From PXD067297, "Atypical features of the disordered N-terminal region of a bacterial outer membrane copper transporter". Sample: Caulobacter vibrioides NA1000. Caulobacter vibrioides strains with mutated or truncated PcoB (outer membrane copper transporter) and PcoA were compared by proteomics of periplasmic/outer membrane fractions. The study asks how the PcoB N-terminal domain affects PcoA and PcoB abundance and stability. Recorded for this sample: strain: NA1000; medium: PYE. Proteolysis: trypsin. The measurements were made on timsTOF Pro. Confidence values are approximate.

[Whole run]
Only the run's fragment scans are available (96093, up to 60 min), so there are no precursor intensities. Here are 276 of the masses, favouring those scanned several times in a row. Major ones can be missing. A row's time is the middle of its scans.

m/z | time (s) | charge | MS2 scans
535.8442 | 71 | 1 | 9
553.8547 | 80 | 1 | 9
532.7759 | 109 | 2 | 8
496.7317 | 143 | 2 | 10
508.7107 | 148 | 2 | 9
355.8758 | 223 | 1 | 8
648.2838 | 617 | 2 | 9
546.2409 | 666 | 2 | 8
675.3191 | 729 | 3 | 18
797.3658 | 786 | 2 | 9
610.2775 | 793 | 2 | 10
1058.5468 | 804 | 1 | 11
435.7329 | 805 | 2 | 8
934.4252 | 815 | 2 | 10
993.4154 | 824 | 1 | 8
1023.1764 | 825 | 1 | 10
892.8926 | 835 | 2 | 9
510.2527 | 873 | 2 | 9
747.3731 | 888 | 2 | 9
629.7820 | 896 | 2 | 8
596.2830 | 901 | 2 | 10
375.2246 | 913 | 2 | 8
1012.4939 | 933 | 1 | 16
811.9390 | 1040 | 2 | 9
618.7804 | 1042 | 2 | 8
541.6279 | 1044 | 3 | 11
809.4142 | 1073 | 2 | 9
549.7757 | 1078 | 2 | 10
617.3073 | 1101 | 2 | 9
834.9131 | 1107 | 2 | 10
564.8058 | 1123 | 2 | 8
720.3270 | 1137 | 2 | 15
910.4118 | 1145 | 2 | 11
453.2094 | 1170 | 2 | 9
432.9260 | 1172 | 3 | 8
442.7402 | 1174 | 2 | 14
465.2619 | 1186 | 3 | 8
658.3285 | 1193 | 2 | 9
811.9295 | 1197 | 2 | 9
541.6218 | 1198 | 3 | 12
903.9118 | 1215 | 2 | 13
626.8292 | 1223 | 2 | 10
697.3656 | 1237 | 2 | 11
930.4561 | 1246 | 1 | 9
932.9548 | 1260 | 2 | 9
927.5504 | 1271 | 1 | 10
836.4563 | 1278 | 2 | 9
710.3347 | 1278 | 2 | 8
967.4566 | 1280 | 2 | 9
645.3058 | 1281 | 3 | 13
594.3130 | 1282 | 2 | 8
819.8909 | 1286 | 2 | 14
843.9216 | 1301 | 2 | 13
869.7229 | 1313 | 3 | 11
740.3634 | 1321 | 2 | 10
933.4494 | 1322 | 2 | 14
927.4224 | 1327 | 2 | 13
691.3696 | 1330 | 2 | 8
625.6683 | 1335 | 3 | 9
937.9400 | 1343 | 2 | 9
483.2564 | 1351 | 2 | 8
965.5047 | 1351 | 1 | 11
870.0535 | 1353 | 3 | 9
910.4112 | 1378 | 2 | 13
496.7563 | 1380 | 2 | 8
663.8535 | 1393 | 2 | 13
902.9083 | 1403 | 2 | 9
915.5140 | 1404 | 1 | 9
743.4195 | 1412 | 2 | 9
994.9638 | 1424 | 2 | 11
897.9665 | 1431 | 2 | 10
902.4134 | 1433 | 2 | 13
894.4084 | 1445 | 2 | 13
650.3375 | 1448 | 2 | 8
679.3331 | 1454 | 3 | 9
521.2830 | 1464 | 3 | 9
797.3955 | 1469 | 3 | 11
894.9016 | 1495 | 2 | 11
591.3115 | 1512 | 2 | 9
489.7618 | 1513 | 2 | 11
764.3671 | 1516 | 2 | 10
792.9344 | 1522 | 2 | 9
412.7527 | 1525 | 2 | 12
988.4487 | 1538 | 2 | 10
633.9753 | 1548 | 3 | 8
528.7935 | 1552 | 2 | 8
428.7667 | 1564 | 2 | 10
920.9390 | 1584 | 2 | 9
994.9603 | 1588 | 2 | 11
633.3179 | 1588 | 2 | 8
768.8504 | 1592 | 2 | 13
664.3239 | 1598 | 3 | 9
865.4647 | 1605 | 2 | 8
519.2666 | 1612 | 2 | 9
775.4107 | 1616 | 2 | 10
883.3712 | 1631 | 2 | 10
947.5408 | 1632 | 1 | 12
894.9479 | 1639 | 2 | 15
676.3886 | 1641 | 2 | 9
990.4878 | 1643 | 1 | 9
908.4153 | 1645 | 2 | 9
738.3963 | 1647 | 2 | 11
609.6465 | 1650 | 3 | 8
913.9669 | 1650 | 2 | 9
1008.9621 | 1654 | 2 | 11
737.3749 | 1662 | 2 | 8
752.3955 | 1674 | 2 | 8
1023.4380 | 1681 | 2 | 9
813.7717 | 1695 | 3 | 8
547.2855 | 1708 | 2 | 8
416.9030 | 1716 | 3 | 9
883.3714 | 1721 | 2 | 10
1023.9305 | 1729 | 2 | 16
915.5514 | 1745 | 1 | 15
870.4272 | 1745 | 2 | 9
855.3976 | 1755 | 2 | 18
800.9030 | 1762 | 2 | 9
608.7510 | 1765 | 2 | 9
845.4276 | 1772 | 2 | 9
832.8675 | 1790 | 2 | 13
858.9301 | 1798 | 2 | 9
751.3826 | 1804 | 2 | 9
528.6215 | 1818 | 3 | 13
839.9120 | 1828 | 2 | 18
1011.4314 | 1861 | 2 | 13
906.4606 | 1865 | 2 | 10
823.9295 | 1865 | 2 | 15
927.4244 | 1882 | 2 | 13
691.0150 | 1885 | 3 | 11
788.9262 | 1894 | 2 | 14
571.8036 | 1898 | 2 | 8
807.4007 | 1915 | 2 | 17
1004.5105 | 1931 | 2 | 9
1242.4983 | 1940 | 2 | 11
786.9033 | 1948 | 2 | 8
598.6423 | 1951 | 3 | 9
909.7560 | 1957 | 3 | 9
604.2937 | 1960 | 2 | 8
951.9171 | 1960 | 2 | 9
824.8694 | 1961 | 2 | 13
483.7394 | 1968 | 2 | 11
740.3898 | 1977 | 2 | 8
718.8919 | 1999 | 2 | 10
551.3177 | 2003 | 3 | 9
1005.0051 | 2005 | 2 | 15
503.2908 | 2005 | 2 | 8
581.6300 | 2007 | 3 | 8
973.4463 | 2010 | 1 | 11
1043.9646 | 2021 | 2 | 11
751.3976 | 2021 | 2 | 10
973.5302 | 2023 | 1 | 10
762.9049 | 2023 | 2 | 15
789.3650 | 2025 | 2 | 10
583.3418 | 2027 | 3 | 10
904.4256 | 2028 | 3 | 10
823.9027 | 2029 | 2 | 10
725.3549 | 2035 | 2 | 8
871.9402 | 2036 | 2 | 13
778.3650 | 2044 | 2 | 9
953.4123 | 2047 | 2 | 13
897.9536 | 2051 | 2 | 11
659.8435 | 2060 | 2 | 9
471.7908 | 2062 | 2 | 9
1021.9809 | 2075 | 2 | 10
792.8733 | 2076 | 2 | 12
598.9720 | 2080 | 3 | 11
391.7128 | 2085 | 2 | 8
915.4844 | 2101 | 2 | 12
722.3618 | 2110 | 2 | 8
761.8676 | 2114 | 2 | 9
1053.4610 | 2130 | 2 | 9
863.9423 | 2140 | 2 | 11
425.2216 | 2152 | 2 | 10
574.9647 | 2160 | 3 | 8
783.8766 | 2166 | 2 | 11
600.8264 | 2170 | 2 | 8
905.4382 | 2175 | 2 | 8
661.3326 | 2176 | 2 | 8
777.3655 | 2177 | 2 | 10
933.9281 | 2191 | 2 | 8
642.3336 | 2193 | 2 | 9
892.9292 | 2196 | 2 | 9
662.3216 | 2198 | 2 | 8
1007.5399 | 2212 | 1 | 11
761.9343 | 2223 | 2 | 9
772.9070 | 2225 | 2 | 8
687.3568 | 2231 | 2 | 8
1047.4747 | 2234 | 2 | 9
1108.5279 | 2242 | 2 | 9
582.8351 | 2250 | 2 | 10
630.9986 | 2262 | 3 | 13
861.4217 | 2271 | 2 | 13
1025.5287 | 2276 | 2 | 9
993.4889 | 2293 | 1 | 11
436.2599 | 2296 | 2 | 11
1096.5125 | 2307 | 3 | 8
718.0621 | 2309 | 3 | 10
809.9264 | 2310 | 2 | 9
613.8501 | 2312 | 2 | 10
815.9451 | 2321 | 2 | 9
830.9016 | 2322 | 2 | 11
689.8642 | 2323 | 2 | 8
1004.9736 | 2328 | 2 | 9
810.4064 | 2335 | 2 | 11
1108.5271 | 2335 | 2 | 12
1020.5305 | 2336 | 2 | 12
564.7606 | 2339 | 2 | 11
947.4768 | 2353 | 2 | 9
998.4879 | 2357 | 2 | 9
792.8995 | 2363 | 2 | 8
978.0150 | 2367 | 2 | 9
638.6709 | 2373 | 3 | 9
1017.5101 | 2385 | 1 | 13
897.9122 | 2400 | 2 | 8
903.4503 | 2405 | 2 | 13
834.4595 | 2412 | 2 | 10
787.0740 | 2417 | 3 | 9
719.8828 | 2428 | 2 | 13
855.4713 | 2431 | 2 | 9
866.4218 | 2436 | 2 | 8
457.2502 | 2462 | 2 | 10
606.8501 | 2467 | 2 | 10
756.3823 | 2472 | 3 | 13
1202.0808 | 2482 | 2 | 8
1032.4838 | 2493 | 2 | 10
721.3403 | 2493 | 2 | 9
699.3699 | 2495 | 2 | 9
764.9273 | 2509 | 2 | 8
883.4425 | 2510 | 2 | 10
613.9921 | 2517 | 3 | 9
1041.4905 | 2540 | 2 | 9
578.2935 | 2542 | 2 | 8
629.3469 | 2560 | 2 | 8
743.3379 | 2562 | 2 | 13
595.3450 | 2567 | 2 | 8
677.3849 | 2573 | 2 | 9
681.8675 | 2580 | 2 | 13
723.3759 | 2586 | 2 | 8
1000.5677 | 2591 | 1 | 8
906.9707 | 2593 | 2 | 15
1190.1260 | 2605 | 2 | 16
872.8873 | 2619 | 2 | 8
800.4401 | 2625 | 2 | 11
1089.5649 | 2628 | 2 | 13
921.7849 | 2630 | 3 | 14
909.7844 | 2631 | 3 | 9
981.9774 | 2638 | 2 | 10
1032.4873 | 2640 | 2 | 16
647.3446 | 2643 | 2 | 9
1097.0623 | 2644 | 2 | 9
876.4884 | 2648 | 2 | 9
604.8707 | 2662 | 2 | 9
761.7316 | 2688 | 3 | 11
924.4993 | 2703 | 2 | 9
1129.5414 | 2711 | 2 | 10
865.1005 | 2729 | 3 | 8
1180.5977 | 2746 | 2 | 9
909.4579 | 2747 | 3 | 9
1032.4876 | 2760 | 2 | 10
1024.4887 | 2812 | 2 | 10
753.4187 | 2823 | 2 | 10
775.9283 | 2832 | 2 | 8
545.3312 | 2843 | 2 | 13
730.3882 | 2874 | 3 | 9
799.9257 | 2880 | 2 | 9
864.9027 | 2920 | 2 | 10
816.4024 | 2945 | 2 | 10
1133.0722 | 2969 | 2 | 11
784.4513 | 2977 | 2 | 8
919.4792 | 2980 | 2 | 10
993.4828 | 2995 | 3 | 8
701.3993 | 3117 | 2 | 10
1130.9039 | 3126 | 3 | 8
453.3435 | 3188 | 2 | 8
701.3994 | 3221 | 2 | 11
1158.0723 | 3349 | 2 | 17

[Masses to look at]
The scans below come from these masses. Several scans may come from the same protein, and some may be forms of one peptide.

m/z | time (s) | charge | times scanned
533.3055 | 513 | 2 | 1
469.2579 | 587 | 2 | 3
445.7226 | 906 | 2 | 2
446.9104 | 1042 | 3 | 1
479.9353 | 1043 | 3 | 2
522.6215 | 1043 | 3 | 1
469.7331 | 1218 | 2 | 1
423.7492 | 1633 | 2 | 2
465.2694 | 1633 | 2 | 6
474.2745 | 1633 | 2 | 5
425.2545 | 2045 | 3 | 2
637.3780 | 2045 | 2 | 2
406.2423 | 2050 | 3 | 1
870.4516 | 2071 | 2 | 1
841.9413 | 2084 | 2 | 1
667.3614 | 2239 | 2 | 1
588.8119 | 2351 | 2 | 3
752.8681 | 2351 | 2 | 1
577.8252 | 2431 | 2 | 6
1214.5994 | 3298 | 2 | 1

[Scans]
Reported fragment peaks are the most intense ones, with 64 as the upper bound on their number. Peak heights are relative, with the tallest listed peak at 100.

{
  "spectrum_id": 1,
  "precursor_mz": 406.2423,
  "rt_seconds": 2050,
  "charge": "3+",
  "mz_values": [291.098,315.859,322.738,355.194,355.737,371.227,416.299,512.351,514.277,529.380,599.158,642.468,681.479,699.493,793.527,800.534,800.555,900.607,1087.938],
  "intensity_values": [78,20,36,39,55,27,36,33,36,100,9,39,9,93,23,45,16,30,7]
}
Assigned peaks: y3 at 416.299, y4 at 529.380, y5 at 642.468, y6 at 699.493, y7 at 800.534, y4-NH3 at 512.351, int(VTGI) at 371.227
Top hit: TTDVTGIIKLR
Match probability: 0.90
From: Elongation factor Tu (tufA, Q99QM0)

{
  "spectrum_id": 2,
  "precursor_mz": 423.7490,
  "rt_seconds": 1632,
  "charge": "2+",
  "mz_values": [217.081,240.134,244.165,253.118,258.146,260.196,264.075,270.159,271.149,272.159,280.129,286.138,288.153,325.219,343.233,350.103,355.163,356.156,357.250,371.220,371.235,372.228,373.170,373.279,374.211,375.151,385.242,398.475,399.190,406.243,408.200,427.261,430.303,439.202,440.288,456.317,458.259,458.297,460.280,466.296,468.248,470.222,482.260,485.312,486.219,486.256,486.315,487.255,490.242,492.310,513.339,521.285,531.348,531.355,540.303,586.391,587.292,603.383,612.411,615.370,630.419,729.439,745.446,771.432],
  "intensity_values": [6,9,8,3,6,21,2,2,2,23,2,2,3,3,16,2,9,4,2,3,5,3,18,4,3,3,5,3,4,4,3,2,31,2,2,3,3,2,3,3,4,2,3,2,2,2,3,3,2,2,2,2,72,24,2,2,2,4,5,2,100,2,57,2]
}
Assigned peaks: y2 at 260.196, y3 at 373.279, y4 at 430.303, y5 at 531.348, y6 at 630.419, y7 at 745.446, b2 at 217.081, b6 at 587.292, y5-H2O at 513.339, y6-H2O at 612.411, b4-H2O at 399.190, a3 at 288.153, int(VTG-H2O) at 240.134, int(VTG) at 258.146, int(TGI) at 272.159, int(DVTG) at 373.170, int(TGII) at 385.242
Top hit: TDVTGIIK
Match probability: 0.99
From: Elongation factor Tu (tufA, Q99QM0)

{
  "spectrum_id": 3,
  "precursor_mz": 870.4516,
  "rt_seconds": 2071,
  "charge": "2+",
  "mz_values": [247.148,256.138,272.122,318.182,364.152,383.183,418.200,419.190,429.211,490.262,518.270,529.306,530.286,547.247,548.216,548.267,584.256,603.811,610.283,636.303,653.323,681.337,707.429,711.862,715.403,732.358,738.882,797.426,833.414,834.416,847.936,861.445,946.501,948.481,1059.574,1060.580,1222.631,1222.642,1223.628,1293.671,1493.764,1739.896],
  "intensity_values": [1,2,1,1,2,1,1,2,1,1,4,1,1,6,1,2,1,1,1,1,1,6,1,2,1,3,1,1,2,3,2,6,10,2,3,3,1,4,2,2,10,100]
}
Assigned peaks: y4 at 418.200, y5 at 547.247, y6 at 732.358, y7 at 833.414, y8 at 946.501, y9 at 1059.574, y9^2 at 530.286, y10 at 1222.642, y11 at 1293.671, y12^2 at 711.862, y13 at 1493.764, b2 at 247.148, b3 at 318.182, b5 at 518.270, b6 at 681.337, y13-NH3^2 at 738.882, b4-H2O at 429.211, precursor-H2O^2 at 861.445, precursor at 1739.896, int(AEA) at 272.122, int(EAY) at 364.152, y9+i at 1060.580
Top hit: FVAEAYILTK[Carbamidomethyl]EEGGR
Match probability: 0.75
From: Elongation factor Tu (tufA, Q99QM0), if the peptide is right

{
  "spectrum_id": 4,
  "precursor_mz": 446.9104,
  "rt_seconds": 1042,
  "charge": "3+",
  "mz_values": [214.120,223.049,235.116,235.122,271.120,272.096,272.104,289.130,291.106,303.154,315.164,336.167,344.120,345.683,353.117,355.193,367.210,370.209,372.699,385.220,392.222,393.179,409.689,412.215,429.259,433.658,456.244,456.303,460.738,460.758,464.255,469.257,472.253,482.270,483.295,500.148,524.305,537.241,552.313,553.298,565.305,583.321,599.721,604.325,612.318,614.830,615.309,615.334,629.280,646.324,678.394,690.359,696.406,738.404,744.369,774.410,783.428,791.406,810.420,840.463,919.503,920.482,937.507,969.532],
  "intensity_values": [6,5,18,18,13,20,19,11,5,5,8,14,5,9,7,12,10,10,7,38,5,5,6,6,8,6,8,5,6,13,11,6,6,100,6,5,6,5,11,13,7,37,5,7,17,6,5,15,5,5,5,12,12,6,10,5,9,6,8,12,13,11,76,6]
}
Assigned peaks: y3 at 385.220, y4 at 482.270, y5 at 583.321, y6 at 696.406, y7 at 783.428, y7^2 at 392.222, y8 at 840.463, y9 at 937.507, y9^2 at 469.257, y3-H2O at 367.210, y4-H2O at 464.255, y5-H2O at 565.305, y6-H2O at 678.394, y8-NH3^2 at 412.215, y9-H2O at 919.503, y9-NH3 at 920.482, y9-NH3^2 at 460.738, y10-H2O^2 at 524.305, y11-H2O^2 at 604.325, b7-H2O at 738.404, int(TPH) at 336.167, int(KPGS) at 370.209, int(PGSIT) at 456.244, int(PGSITP) at 553.298
Top hit: LC[Carbamidomethyl]KPGSITPHTK
Match probability: 0.99
From: Elongation factor Tu (tufA, Q99QM0)

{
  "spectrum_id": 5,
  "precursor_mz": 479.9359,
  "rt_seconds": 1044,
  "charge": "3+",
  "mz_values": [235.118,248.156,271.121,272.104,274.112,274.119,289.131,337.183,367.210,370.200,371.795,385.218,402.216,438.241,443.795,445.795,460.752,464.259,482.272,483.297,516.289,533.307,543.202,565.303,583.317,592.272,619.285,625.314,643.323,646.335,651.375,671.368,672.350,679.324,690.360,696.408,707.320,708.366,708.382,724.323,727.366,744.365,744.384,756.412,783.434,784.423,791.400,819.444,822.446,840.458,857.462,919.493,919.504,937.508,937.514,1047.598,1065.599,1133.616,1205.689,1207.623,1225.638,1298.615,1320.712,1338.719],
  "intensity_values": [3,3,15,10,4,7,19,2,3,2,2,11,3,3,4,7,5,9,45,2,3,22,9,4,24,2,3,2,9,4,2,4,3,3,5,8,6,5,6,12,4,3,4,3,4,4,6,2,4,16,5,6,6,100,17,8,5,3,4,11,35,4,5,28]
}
Compared with scan 4, the neutral mass is about 99.08 Da heavier. Shared peaks include scan 4's y3, y4, y5, y6, y7, y8 and y9.
Assigned peaks: y2 at 248.156, y3 at 385.218, y4 at 482.272, y5 at 583.317, y6 at 696.408, y7 at 783.434, y8 at 840.458, y9 at 937.508, y10 at 1065.599, y10^2 at 533.307, y11 at 1225.638, y12 at 1338.719, b12^2 at 646.335, y3-H2O at 367.210, y4-H2O at 464.259, y5-H2O at 565.303, y8-H2O at 822.446, y9-H2O at 919.504, y9-NH3^2 at 460.752, y10-H2O at 1047.598, y11-H2O at 1207.623, y12-H2O at 1320.712, int(PH) at 235.118, int(LC[Carbamidomethyl]) at 274.119, int(C[Carbamidomethyl]K) at 289.131, int(LC[Carbamidomethyl]K) at 402.216
Top hit: VLC[Carbamidomethyl]KPGSITPHTK
Match probability: 0.99
From: Elongation factor Tu (tufA, Q99QM0)

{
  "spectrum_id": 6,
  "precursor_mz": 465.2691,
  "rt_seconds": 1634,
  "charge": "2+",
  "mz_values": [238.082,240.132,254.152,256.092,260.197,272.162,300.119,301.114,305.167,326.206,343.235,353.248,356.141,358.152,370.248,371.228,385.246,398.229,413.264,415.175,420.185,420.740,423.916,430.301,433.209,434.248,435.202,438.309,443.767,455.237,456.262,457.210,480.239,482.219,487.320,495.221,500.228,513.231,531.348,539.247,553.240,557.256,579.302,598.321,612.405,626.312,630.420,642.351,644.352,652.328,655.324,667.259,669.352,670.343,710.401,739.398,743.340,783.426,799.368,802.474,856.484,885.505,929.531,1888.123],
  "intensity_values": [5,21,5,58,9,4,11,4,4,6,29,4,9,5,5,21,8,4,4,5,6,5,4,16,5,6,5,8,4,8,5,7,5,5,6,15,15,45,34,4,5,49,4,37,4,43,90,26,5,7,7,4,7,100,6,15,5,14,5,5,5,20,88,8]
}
Assigned peaks: y2 at 260.197, y4 at 430.301, y5 at 531.348, y6 at 630.420, b3 at 300.119, b5 at 500.228, b6 at 557.256, b7 at 670.343, b8 at 783.426, y6-H2O at 612.405, y7-NH3 at 710.401, b5-H2O at 482.219, b6-H2O at 539.247, b7-H2O at 652.328, precursor-H2O^2 at 456.262, precursor at 929.531, int(TGI) at 272.162, int(VTGI) at 371.228, int(TGII) at 385.246
Top hit: TTD[Dehydrated]VTGIIK
Match probability: 0.40
Not ruled out: T[Dehydrated]TDVTGIIK, 0.25; TT[Dehydrated]DVTGIIK, 0.25
The peaks do not settle the modification site.
From: Elongation factor Tu (tufA, Q99QM0)

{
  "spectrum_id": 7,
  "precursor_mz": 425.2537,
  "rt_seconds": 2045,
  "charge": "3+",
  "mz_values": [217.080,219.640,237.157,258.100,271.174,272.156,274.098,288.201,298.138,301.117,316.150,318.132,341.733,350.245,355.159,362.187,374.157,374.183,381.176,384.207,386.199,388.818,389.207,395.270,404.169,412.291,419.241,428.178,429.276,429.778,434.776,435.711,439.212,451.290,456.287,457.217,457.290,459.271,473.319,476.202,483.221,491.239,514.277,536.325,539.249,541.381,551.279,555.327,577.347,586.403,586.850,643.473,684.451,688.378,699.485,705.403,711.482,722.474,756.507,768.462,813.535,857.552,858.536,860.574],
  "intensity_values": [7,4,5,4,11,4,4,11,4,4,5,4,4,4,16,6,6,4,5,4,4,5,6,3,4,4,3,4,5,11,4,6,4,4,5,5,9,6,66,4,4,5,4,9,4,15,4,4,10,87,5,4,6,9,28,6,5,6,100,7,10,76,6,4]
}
Assigned peaks: y2 at 288.201, y3 at 473.319, y4 at 586.403, y5 at 699.485, y5^2 at 350.245, y6 at 756.507, y7 at 857.552, y7^2 at 429.276, y9^2 at 536.325, y10^2 at 586.850, b3 at 318.132, y2-NH3 at 271.174, y3-NH3 at 456.287, y5-NH3^2 at 341.733, precursor-H2O^3 at 419.241, int(TD) at 217.080, int(TGI) at 272.156, int(TDV-H2O) at 298.138, int(TDV) at 316.150, int(IIK[Carbamidomethyl]) at 412.291
Top hit: TTDVTGIIK[Carbamidomethyl]LR
Match probability: 0.90
From: Elongation factor Tu (tufA, Q99QM0)

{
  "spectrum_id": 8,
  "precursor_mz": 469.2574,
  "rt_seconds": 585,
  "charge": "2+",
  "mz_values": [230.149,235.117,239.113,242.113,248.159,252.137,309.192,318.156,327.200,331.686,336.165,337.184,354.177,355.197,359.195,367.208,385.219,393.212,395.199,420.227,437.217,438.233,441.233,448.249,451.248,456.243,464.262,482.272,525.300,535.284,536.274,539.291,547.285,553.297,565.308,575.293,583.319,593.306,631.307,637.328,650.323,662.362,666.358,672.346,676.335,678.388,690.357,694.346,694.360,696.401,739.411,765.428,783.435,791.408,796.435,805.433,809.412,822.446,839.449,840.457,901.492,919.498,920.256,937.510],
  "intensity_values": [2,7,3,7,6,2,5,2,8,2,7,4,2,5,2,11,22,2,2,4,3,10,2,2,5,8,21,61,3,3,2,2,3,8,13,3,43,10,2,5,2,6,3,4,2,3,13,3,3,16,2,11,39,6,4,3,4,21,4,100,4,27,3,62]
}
Relative to scan 4, the neutral mass is about 401.21 Da lighter. The peaks in common include scan 4's y3, y4, y5, y6, y7 and y8.
Assigned peaks: y2 at 248.159, y3 at 385.219, y4 at 482.272, y5 at 583.319, y6 at 696.401, y7 at 783.435, y8 at 840.457, b3 at 242.113, b4 at 355.197, b5 at 456.243, b6 at 553.297, b7 at 690.357, b8 at 791.408, y2-H2O at 230.149, y3-H2O at 367.208, y4-H2O at 464.262, y5-H2O at 565.308, y6-H2O at 678.388, y7-H2O at 765.428, y8-H2O at 822.446, b4-H2O at 337.184, b5-H2O at 438.233, b6-H2O at 535.284, b7-H2O at 672.346, a4 at 327.200, a6 at 525.300, a7 at 662.362, precursor at 937.510, int(PH) at 235.117, int(HT) at 239.113, int(TPH-H2O) at 318.156, int(TPH) at 336.165, int(GSIT) at 359.195, int(TPHT) at 437.217
Top hit: PGSITPHTK
Match probability: 0.99
From: Elongation factor Tu (tufA, Q99QM0)

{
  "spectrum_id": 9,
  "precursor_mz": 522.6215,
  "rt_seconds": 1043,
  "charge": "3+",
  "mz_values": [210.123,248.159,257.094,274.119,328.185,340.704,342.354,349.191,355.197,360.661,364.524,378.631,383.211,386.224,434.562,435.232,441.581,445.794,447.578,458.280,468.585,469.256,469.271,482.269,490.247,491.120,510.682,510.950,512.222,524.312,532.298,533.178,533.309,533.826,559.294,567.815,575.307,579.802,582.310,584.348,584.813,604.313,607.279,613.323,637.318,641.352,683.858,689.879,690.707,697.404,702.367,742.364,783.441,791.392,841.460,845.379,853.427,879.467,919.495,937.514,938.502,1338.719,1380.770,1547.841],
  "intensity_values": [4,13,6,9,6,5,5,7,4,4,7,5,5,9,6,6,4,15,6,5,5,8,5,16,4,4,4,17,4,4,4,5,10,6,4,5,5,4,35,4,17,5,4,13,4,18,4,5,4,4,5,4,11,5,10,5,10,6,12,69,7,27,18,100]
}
Compared with scan 5, this peptide measures about 128.06 Da heavier. Shared peaks include that scan's y2, y4, y7, y9, y10^2 and y12.
Assigned peaks: y2 at 248.159, y4 at 482.269, y7 at 783.441, y9 at 937.514, y9^2 at 469.256, y10^2 at 533.309, y11^2 at 613.323, y12 at 1338.719, y9-H2O at 919.495, y11-H2O^2 at 604.313, b2-H2O at 210.123, b7-H2O^2 at 383.211, b8-NH3 at 853.427, b11-H2O^2 at 582.310, int(PGSI) at 355.197
Top hit: QVLC[Carbamidomethyl]KPGSITPHTK
Match probability: 0.99
From: Elongation factor Tu (tufA, Q99QM0)

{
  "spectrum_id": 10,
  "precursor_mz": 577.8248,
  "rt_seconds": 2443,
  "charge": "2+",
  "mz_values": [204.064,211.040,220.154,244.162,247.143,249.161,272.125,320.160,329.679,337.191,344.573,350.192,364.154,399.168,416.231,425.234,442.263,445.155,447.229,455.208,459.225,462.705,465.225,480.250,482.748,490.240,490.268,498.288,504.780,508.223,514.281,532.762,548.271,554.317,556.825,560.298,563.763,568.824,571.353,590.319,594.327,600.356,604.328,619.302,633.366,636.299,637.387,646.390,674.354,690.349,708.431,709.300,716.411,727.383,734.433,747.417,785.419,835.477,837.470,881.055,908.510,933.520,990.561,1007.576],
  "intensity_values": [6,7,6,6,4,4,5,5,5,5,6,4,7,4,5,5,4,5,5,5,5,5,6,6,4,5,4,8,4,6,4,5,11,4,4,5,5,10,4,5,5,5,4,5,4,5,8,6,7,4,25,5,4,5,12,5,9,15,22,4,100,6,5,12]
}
Assigned peaks: y5 at 637.387, y6 at 708.431, y7 at 837.470, y8 at 908.510, y9 at 1007.576, b2 at 247.143, b4 at 447.229, y9-NH3 at 990.561, precursor-H2O^2 at 568.824, int(AEA) at 272.125
Top hit: FVAEAYILTK
Match probability: 0.99
From: Elongation factor Tu (tufA, Q99QM0)

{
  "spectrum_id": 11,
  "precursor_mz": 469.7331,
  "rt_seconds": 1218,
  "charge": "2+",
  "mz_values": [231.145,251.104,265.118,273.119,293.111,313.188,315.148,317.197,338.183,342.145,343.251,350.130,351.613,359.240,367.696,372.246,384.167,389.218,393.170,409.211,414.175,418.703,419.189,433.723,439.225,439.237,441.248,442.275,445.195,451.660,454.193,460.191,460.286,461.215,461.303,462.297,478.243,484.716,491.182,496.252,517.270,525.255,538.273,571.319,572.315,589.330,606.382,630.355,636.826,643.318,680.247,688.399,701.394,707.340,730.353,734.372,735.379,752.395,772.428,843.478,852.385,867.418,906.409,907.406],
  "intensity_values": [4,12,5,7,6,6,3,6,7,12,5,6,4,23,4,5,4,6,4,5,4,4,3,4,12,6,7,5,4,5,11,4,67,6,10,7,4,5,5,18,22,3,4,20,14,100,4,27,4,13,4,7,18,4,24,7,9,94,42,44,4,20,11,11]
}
Assigned peaks: y3 at 359.240, y4 at 460.286, y5 at 589.330, y6 at 752.395, y7 at 867.418, b3 at 350.130, y4-H2O at 442.275, y5-H2O at 571.319, y6-H2O at 734.372, y6-H2O^2 at 367.696, precursor-NH3^2 at 461.215, int(YE-CO) at 265.118, int(YE) at 293.111
Top hit: ADYETALR
Match probability: 0.99
From: Zinc dependent phospholipase C/S1-P1 nuclease-family protein (CCNA_01183, A0A0H3C6P5)

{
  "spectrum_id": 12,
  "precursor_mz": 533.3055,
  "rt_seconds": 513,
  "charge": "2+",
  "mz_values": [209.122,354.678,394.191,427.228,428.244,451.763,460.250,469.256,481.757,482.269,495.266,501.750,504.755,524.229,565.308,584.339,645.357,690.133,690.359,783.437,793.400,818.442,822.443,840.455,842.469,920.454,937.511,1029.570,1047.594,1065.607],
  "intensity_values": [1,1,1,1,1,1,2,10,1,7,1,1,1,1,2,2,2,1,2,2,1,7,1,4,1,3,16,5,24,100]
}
Against scan 8, this peptide measures about 128.10 Da heavier. Shared peaks include scan 8's y4, y7 and y8. Moved by the same mass: that scan's b5 to 584.339 (b6 here), b7 to 818.442 (b8 here).
Assigned peaks: y4 at 482.269, y7 at 783.437, y8 at 840.455, y9 at 937.511, y9^2 at 469.256, b6 at 584.339, b8 at 818.442, b9^2 at 460.250, y5-H2O at 565.308, y8-H2O at 822.443, precursor at 1065.607
Top hit: KPGSITPHTK
Match probability: 0.99
From: Elongation factor Tu (tufA, Q99QM0)

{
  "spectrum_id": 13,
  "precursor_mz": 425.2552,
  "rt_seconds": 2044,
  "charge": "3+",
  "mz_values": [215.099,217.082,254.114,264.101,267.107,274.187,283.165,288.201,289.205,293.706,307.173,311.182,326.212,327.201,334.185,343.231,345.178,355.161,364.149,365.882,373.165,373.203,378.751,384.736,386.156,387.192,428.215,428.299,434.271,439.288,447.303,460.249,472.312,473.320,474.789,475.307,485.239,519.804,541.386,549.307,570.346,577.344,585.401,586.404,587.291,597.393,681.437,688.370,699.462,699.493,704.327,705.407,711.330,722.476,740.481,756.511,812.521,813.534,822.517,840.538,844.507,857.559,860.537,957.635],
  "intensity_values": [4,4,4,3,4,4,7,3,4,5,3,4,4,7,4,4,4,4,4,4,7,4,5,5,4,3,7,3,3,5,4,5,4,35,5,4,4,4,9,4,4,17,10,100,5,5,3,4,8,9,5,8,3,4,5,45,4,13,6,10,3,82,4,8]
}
The same precursor as scan 7 and at about the same time. Recurring here: that scan's y2, y3, y4, y5, y6 and y7.
Assigned peaks: y2 at 288.201, y3 at 473.320, y4 at 586.404, y4^2 at 293.706, y5 at 699.493, y6 at 756.511, y7 at 857.559, y7-NH3 at 840.538, int(TD) at 217.082
Top hit: TTDVTGIIK[Carbamidomethyl]LR
Match probability: 0.90
From: Elongation factor Tu (tufA, Q99QM0)

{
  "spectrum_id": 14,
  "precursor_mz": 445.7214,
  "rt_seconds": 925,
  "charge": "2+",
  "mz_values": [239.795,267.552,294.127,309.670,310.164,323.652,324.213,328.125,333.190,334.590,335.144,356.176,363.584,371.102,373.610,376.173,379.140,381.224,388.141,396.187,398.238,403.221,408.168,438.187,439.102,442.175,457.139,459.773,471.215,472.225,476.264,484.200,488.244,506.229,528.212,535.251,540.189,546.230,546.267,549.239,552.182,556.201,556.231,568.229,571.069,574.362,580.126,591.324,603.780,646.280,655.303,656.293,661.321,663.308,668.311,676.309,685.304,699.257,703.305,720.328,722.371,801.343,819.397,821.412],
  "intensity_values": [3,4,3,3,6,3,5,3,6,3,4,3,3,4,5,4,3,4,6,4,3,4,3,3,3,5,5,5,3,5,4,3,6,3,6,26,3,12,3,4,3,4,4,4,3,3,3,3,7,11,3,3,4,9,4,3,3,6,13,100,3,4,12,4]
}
Assigned peaks: y2 at 333.190, y4 at 535.251, y5 at 663.308, y6 at 720.328, y7 at 819.397, b5 at 471.215, y5-NH3 at 646.280, y6-NH3 at 703.305
Top hit: AVGQDSWK
Match probability: 0.99
From: Zinc dependent phospholipase C/S1-P1 nuclease-family protein (CCNA_01183, A0A0H3C6P5)

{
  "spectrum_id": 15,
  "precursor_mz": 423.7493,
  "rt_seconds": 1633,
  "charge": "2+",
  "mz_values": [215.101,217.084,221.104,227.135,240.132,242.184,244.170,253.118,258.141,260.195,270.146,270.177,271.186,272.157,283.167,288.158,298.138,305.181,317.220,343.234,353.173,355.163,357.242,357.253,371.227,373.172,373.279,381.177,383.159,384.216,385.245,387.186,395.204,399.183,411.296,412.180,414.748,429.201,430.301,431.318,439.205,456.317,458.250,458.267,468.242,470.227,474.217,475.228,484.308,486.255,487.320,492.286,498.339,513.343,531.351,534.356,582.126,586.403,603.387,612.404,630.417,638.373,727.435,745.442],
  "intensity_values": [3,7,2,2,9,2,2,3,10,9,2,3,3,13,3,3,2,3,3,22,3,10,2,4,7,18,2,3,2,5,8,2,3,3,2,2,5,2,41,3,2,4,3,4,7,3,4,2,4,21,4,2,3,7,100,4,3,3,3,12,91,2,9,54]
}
Same precursor as scan 2 and at about the same time. The peaks in common include scan 2's b2, y2, y3, y4, y5, y6 and y7.
Assigned peaks: y2 at 260.195, y3 at 373.279, y4 at 430.301, y5 at 531.351, y6 at 630.417, y7 at 745.442, b2 at 217.084, b5 at 474.217, y2-H2O at 242.184, y5-H2O at 513.343, y6-H2O at 612.404, y7-H2O at 727.435, b3-H2O at 298.138, b4-H2O at 399.183, a3 at 288.158, precursor-H2O^2 at 414.748, int(DV) at 215.101, int(VTGI) at 371.227, int(DVTG) at 373.172, int(TGII) at 385.245
Top hit: TDVTGIIK
Match probability: 0.99
From: Elongation factor Tu (tufA, Q99QM0)

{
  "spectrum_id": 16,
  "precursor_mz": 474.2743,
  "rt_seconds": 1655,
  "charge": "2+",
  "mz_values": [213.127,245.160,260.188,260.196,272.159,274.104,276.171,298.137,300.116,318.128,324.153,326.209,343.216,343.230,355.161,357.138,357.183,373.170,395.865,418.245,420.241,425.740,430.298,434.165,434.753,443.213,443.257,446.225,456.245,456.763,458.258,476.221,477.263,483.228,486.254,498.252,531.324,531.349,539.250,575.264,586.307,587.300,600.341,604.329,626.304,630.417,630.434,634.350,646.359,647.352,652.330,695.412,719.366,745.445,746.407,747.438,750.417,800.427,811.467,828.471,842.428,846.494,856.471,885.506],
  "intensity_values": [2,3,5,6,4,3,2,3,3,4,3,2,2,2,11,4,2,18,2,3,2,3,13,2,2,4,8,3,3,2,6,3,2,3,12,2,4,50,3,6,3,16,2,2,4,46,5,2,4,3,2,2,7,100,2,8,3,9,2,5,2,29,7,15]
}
Compared with scan 15, this peptide measures about 101.05 Da heavier. Shared peaks include that scan's y2, y4, y5, y6 and y7. Moved by the same mass: scan 15's b2 to 318.128 (b3 here), b5 to 575.264 (b6 here).
Assigned peaks: y2 at 260.196, y4 at 430.298, y5 at 531.349, y6 at 630.417, y7 at 745.445, y8 at 846.494, b3 at 318.128, b6 at 575.264, b3-H2O at 300.116, int(TGI) at 272.159, int(DVTG) at 373.170
Top hit: TTDVTGIIK
Match probability: 0.99
From: Elongation factor Tu (tufA, Q99QM0)

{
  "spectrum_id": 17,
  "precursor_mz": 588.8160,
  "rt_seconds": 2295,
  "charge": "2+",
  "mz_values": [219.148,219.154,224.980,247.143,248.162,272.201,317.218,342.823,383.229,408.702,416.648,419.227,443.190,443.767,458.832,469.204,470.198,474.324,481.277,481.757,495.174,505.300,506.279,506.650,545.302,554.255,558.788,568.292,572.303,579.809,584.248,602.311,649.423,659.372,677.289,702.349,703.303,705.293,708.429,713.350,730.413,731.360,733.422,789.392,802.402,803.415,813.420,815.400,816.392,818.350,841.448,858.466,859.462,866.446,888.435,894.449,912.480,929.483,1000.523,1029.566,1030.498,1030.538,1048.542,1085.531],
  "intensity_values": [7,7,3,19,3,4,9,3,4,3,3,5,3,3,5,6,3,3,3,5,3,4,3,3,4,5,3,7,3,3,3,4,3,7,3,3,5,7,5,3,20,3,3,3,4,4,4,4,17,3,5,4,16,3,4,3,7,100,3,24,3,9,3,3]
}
Against scan 10, the neutral mass is about 21.98 Da heavier. Shared peaks include scan 10's b2 and y6. Moved by the same mass: that scan's b4 to 469.204, y7 to 859.462, y9 to 1029.566.
Assigned peaks: y2 at 248.162, y4 at 474.324, y6 at 708.429, y7 at 859.462, y9 at 1029.566, b2 at 247.143, b4 at 469.204, b6 at 703.303, b7 at 816.392, b8 at 929.483, b9 at 1030.538, y7-H2O at 841.448, y8-H2O at 912.480, y9-H2O^2 at 506.279, a2 at 219.148, precursor-H2O^2 at 579.809
Top hit: FVAEAYILTK with a sodium ion in place of a proton (+21.982 Da) (unlocalised)
Match probability: 0.90
From: Elongation factor Tu (tufA, Q99QM0)

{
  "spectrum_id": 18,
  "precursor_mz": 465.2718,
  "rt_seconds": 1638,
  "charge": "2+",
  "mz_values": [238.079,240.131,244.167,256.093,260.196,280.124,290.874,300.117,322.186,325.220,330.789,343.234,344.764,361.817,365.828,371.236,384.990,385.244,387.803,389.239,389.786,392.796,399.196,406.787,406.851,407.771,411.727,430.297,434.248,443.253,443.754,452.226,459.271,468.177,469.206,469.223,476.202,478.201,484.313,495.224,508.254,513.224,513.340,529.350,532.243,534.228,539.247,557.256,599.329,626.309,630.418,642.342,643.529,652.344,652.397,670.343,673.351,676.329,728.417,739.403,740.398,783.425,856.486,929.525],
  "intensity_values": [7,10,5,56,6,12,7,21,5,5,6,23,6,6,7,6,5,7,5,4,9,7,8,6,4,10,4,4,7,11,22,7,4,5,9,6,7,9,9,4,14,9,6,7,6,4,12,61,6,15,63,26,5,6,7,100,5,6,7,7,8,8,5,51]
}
Assigned peaks: y2 at 260.196, y4 at 430.297, y6 at 630.418, b3 at 300.117, b6 at 557.256, b7 at 670.343, b8 at 783.425, y5-H2O at 513.340, y7-NH3 at 728.417, b6-H2O at 539.247, a7 at 642.342, precursor at 929.525, int(TGII) at 385.244
Top hit: T[Dehydrated]TDVTGIIK
Match probability: 0.30
Not ruled out: TT[Dehydrated]DVTGIIK, 0.30; TTD[Dehydrated]VTGIIK, 0.10
The peaks do not settle the modification site.
From: Elongation factor Tu (tufA, Q99QM0), if the peptide is right

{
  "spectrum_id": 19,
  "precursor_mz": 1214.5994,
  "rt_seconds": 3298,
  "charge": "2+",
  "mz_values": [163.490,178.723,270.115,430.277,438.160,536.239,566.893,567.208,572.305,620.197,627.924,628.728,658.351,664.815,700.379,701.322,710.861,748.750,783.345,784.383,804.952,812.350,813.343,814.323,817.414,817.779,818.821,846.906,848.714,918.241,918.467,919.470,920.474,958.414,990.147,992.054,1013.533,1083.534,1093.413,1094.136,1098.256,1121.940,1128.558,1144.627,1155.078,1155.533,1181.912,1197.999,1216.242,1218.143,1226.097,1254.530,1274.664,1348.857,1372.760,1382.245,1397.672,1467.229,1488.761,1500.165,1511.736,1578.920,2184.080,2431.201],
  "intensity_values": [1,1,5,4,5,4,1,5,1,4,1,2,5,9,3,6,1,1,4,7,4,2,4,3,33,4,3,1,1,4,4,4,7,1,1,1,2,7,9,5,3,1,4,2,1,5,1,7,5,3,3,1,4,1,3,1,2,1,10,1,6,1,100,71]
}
Assigned peaks: y4 at 536.239, y7 at 817.414, y8 at 918.467, y10 at 1144.627, y12 at 1372.760, y20 at 2184.080, b11 at 1155.533, b13 at 1397.672, y9-H2O at 1013.533, y20-H2O^2 at 1083.534, y8+i at 919.470
Top hit: IMPGDNAELDVELITPIAMEEK
Match probability: 0.90
From: Elongation factor Tu (tufA, Q99QM0)

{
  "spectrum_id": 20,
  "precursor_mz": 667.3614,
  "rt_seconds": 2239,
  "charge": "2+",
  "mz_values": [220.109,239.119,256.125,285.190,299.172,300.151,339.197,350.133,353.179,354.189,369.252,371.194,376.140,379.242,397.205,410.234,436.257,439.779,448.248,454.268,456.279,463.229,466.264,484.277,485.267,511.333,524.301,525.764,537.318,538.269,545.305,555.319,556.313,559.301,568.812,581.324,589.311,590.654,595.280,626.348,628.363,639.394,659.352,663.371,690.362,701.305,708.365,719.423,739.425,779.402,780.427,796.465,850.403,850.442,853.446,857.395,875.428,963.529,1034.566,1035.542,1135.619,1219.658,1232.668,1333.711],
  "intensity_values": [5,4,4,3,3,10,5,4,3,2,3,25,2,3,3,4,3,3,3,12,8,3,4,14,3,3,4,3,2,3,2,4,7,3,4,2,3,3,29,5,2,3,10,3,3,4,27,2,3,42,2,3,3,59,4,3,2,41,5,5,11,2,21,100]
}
Assigned peaks: y4 at 538.269, y5 at 595.280, y6 at 708.365, y7 at 779.402, y8 at 850.442, y9 at 963.529, y10 at 1034.566, y11 at 1135.619, y12 at 1232.668, b3 at 300.151, b4 at 371.194, b5 at 484.277, b6 at 555.319, b7 at 626.348, b8 at 739.425, b9 at 796.465, y6-H2O at 690.362, y11-H2O^2 at 559.301, b4-H2O at 353.179, b5-H2O at 466.264, a5 at 456.279, precursor at 1333.711, int(GEY) at 350.133, int(IAAI) at 369.252, int(PTAIA) at 454.268
Top hit: TPTAIAAIGEYAR
Match probability: 0.99
From: Zinc dependent phospholipase C/S1-P1 nuclease-family protein (CCNA_01183, A0A0H3C6P5)

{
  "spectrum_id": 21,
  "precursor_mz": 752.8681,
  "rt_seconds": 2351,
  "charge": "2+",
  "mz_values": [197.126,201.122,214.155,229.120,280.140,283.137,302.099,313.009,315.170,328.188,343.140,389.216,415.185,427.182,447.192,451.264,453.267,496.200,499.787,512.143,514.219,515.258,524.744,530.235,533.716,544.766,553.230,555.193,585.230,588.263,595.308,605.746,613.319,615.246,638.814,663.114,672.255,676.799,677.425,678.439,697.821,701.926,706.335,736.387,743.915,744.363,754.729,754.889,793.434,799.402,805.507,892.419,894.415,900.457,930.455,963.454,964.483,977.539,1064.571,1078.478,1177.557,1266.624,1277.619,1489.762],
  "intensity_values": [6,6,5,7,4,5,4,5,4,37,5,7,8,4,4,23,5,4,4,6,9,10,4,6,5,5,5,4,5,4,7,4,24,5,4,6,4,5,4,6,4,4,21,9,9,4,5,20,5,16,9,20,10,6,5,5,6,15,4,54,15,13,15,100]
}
Assigned peaks: y4 at 389.216, y7 at 706.335, y8 at 892.419, y9 at 963.454, y10 at 1078.478, y11 at 1177.557, y12^2 at 638.814, b2 at 229.120, b3 at 328.188, b6 at 613.319, b7 at 799.402, b8 at 900.457, y6-NH3 at 588.263, b6-H2O at 595.308, a2 at 201.122, precursor-NH3^2 at 744.363
Top hit: DLVVDAWTESANGK
Match probability: 0.99
From: Zinc dependent phospholipase C/S1-P1 nuclease-family protein (CCNA_01183, A0A0H3C6P5)

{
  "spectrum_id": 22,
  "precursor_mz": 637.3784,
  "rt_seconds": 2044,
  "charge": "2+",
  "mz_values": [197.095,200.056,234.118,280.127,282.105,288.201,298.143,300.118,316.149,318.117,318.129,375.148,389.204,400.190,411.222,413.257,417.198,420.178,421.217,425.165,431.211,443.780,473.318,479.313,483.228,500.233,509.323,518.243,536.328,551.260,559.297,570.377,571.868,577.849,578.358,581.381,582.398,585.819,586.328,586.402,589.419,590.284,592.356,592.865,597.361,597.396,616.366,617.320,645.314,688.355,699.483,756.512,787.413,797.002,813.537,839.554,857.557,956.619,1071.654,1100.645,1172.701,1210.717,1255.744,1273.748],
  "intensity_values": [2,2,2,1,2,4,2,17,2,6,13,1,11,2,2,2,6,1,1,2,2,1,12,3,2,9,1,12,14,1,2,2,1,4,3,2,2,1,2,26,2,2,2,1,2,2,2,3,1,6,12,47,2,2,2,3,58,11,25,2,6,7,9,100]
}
The same neutral mass as scan 13, in a different charge state and at about the same time. The peaks in common include scan 13's y2, y3, y4, y5, y6 and y7.
Assigned peaks: y2 at 288.201, y3 at 473.318, y4 at 586.402, y5 at 699.483, y6 at 756.512, y7 at 857.557, y8 at 956.619, y9 at 1071.654, y9^2 at 536.328, y10 at 1172.701, b3 at 318.129, b4 at 417.198, b5 at 518.243, b7 at 688.355, y7-H2O at 839.554, y10-H2O^2 at 577.849, b3-H2O at 300.118, b5-H2O at 500.233, a4 at 389.204, precursor at 1273.748, int(TDV) at 316.149
Top hit: TTDVTGIIK[Carbamidomethyl]LR
Match probability: 0.90
From: Elongation factor Tu (tufA, Q99QM0)

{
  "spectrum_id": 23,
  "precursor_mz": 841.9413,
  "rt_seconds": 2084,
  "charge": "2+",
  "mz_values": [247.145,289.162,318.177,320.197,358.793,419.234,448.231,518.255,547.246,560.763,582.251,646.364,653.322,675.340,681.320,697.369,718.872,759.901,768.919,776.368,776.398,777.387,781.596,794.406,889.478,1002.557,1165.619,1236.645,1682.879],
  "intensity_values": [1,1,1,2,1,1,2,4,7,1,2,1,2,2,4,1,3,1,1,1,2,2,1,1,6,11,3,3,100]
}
Relative to scan 10, this peptide measures about 528.23 Da heavier. Shared peaks include scan 10's b2. Shifted by that mass: that scan's y5 to 1165.619 (y10 here), y6 to 1236.645 (y11 here).
Assigned peaks: y3 at 289.162, y5 at 547.246, y6 at 675.340, y7 at 776.398, y8 at 889.478, y9 at 1002.557, y10 at 1165.619, y11 at 1236.645, y13^2 at 718.872, b2 at 247.145, b3 at 318.177, b5 at 518.255, b6 at 681.320, b7 at 794.406, y14-NH3^2 at 759.901, precursor at 1682.879
Top hit: FVAEAYILTKEEGGR
Match probability: 0.99
From: Elongation factor Tu (tufA, Q99QM0)

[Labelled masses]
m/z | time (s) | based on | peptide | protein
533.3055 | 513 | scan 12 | KPGSITPHTK | tufA
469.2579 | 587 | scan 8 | PGSITPHTK | tufA
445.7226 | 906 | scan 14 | AVGQDSWK | Zinc dependent phospholipase C/S1-P1 nuclease-family protein (A0A0H3C6P5)
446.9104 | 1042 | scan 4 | LC[Carbamidomethyl]KPGSITPHTK | tufA
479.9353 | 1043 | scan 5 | VLC[Carbamidomethyl]KPGSITPHTK | tufA
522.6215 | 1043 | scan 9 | QVLC[Carbamidomethyl]KPGSITPHTK | tufA
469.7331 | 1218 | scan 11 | ADYETALR | Zinc dependent phospholipase C/S1-P1 nuclease-family protein (A0A0H3C6P5)
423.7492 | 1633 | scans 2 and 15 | TDVTGIIK | tufA
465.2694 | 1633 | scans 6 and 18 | TTD[Dehydrated]VTGIIK (site uncertain) | tufA
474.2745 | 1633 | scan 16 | TTDVTGIIK | tufA
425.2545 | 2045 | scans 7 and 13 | TTDVTGIIK[Carbamidomethyl]LR | tufA
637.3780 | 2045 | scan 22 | TTDVTGIIK[Carbamidomethyl]LR | tufA
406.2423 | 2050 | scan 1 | TTDVTGIIKLR | tufA
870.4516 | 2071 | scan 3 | FVAEAYILTK[Carbamidomethyl]EEGGR (uncertain) | tufA, if the peptide is right
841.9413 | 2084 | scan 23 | FVAEAYILTKEEGGR | tufA
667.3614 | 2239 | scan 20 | TPTAIAAIGEYAR | Zinc dependent phospholipase C/S1-P1 nuclease-family protein (A0A0H3C6P5)
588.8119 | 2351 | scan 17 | FVAEAYILTK plus a sodium ion in place of a proton (+21.982 Da), site not determined | tufA
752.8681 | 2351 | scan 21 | DLVVDAWTESANGK | Zinc dependent phospholipase C/S1-P1 nuclease-family protein (A0A0H3C6P5)
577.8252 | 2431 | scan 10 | FVAEAYILTK | tufA
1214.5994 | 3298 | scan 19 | IMPGDNAELDVELITPIAMEEK | tufA

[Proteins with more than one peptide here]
- Scans 1, 2, 4, 5, 6, 7, 8, 9, 10, 12, 13, 15, 16, 17, 19, 22 and 23: 11 peptides of Elongation factor Tu (tufA, Q99QM0). These scans cover residues 293-321, 337-347 and 353-374 of its 396 residues. Scans 3 and 18 may belong here too.
- Scans 11, 14, 20 and 21: 4 peptides of Zinc dependent phospholipase C/S1-P1 nuclease-family protein (CCNA_01183, A0A0H3C6P5). These scans cover residues 52-64, 110-125 and 302-315 of its 342 residues.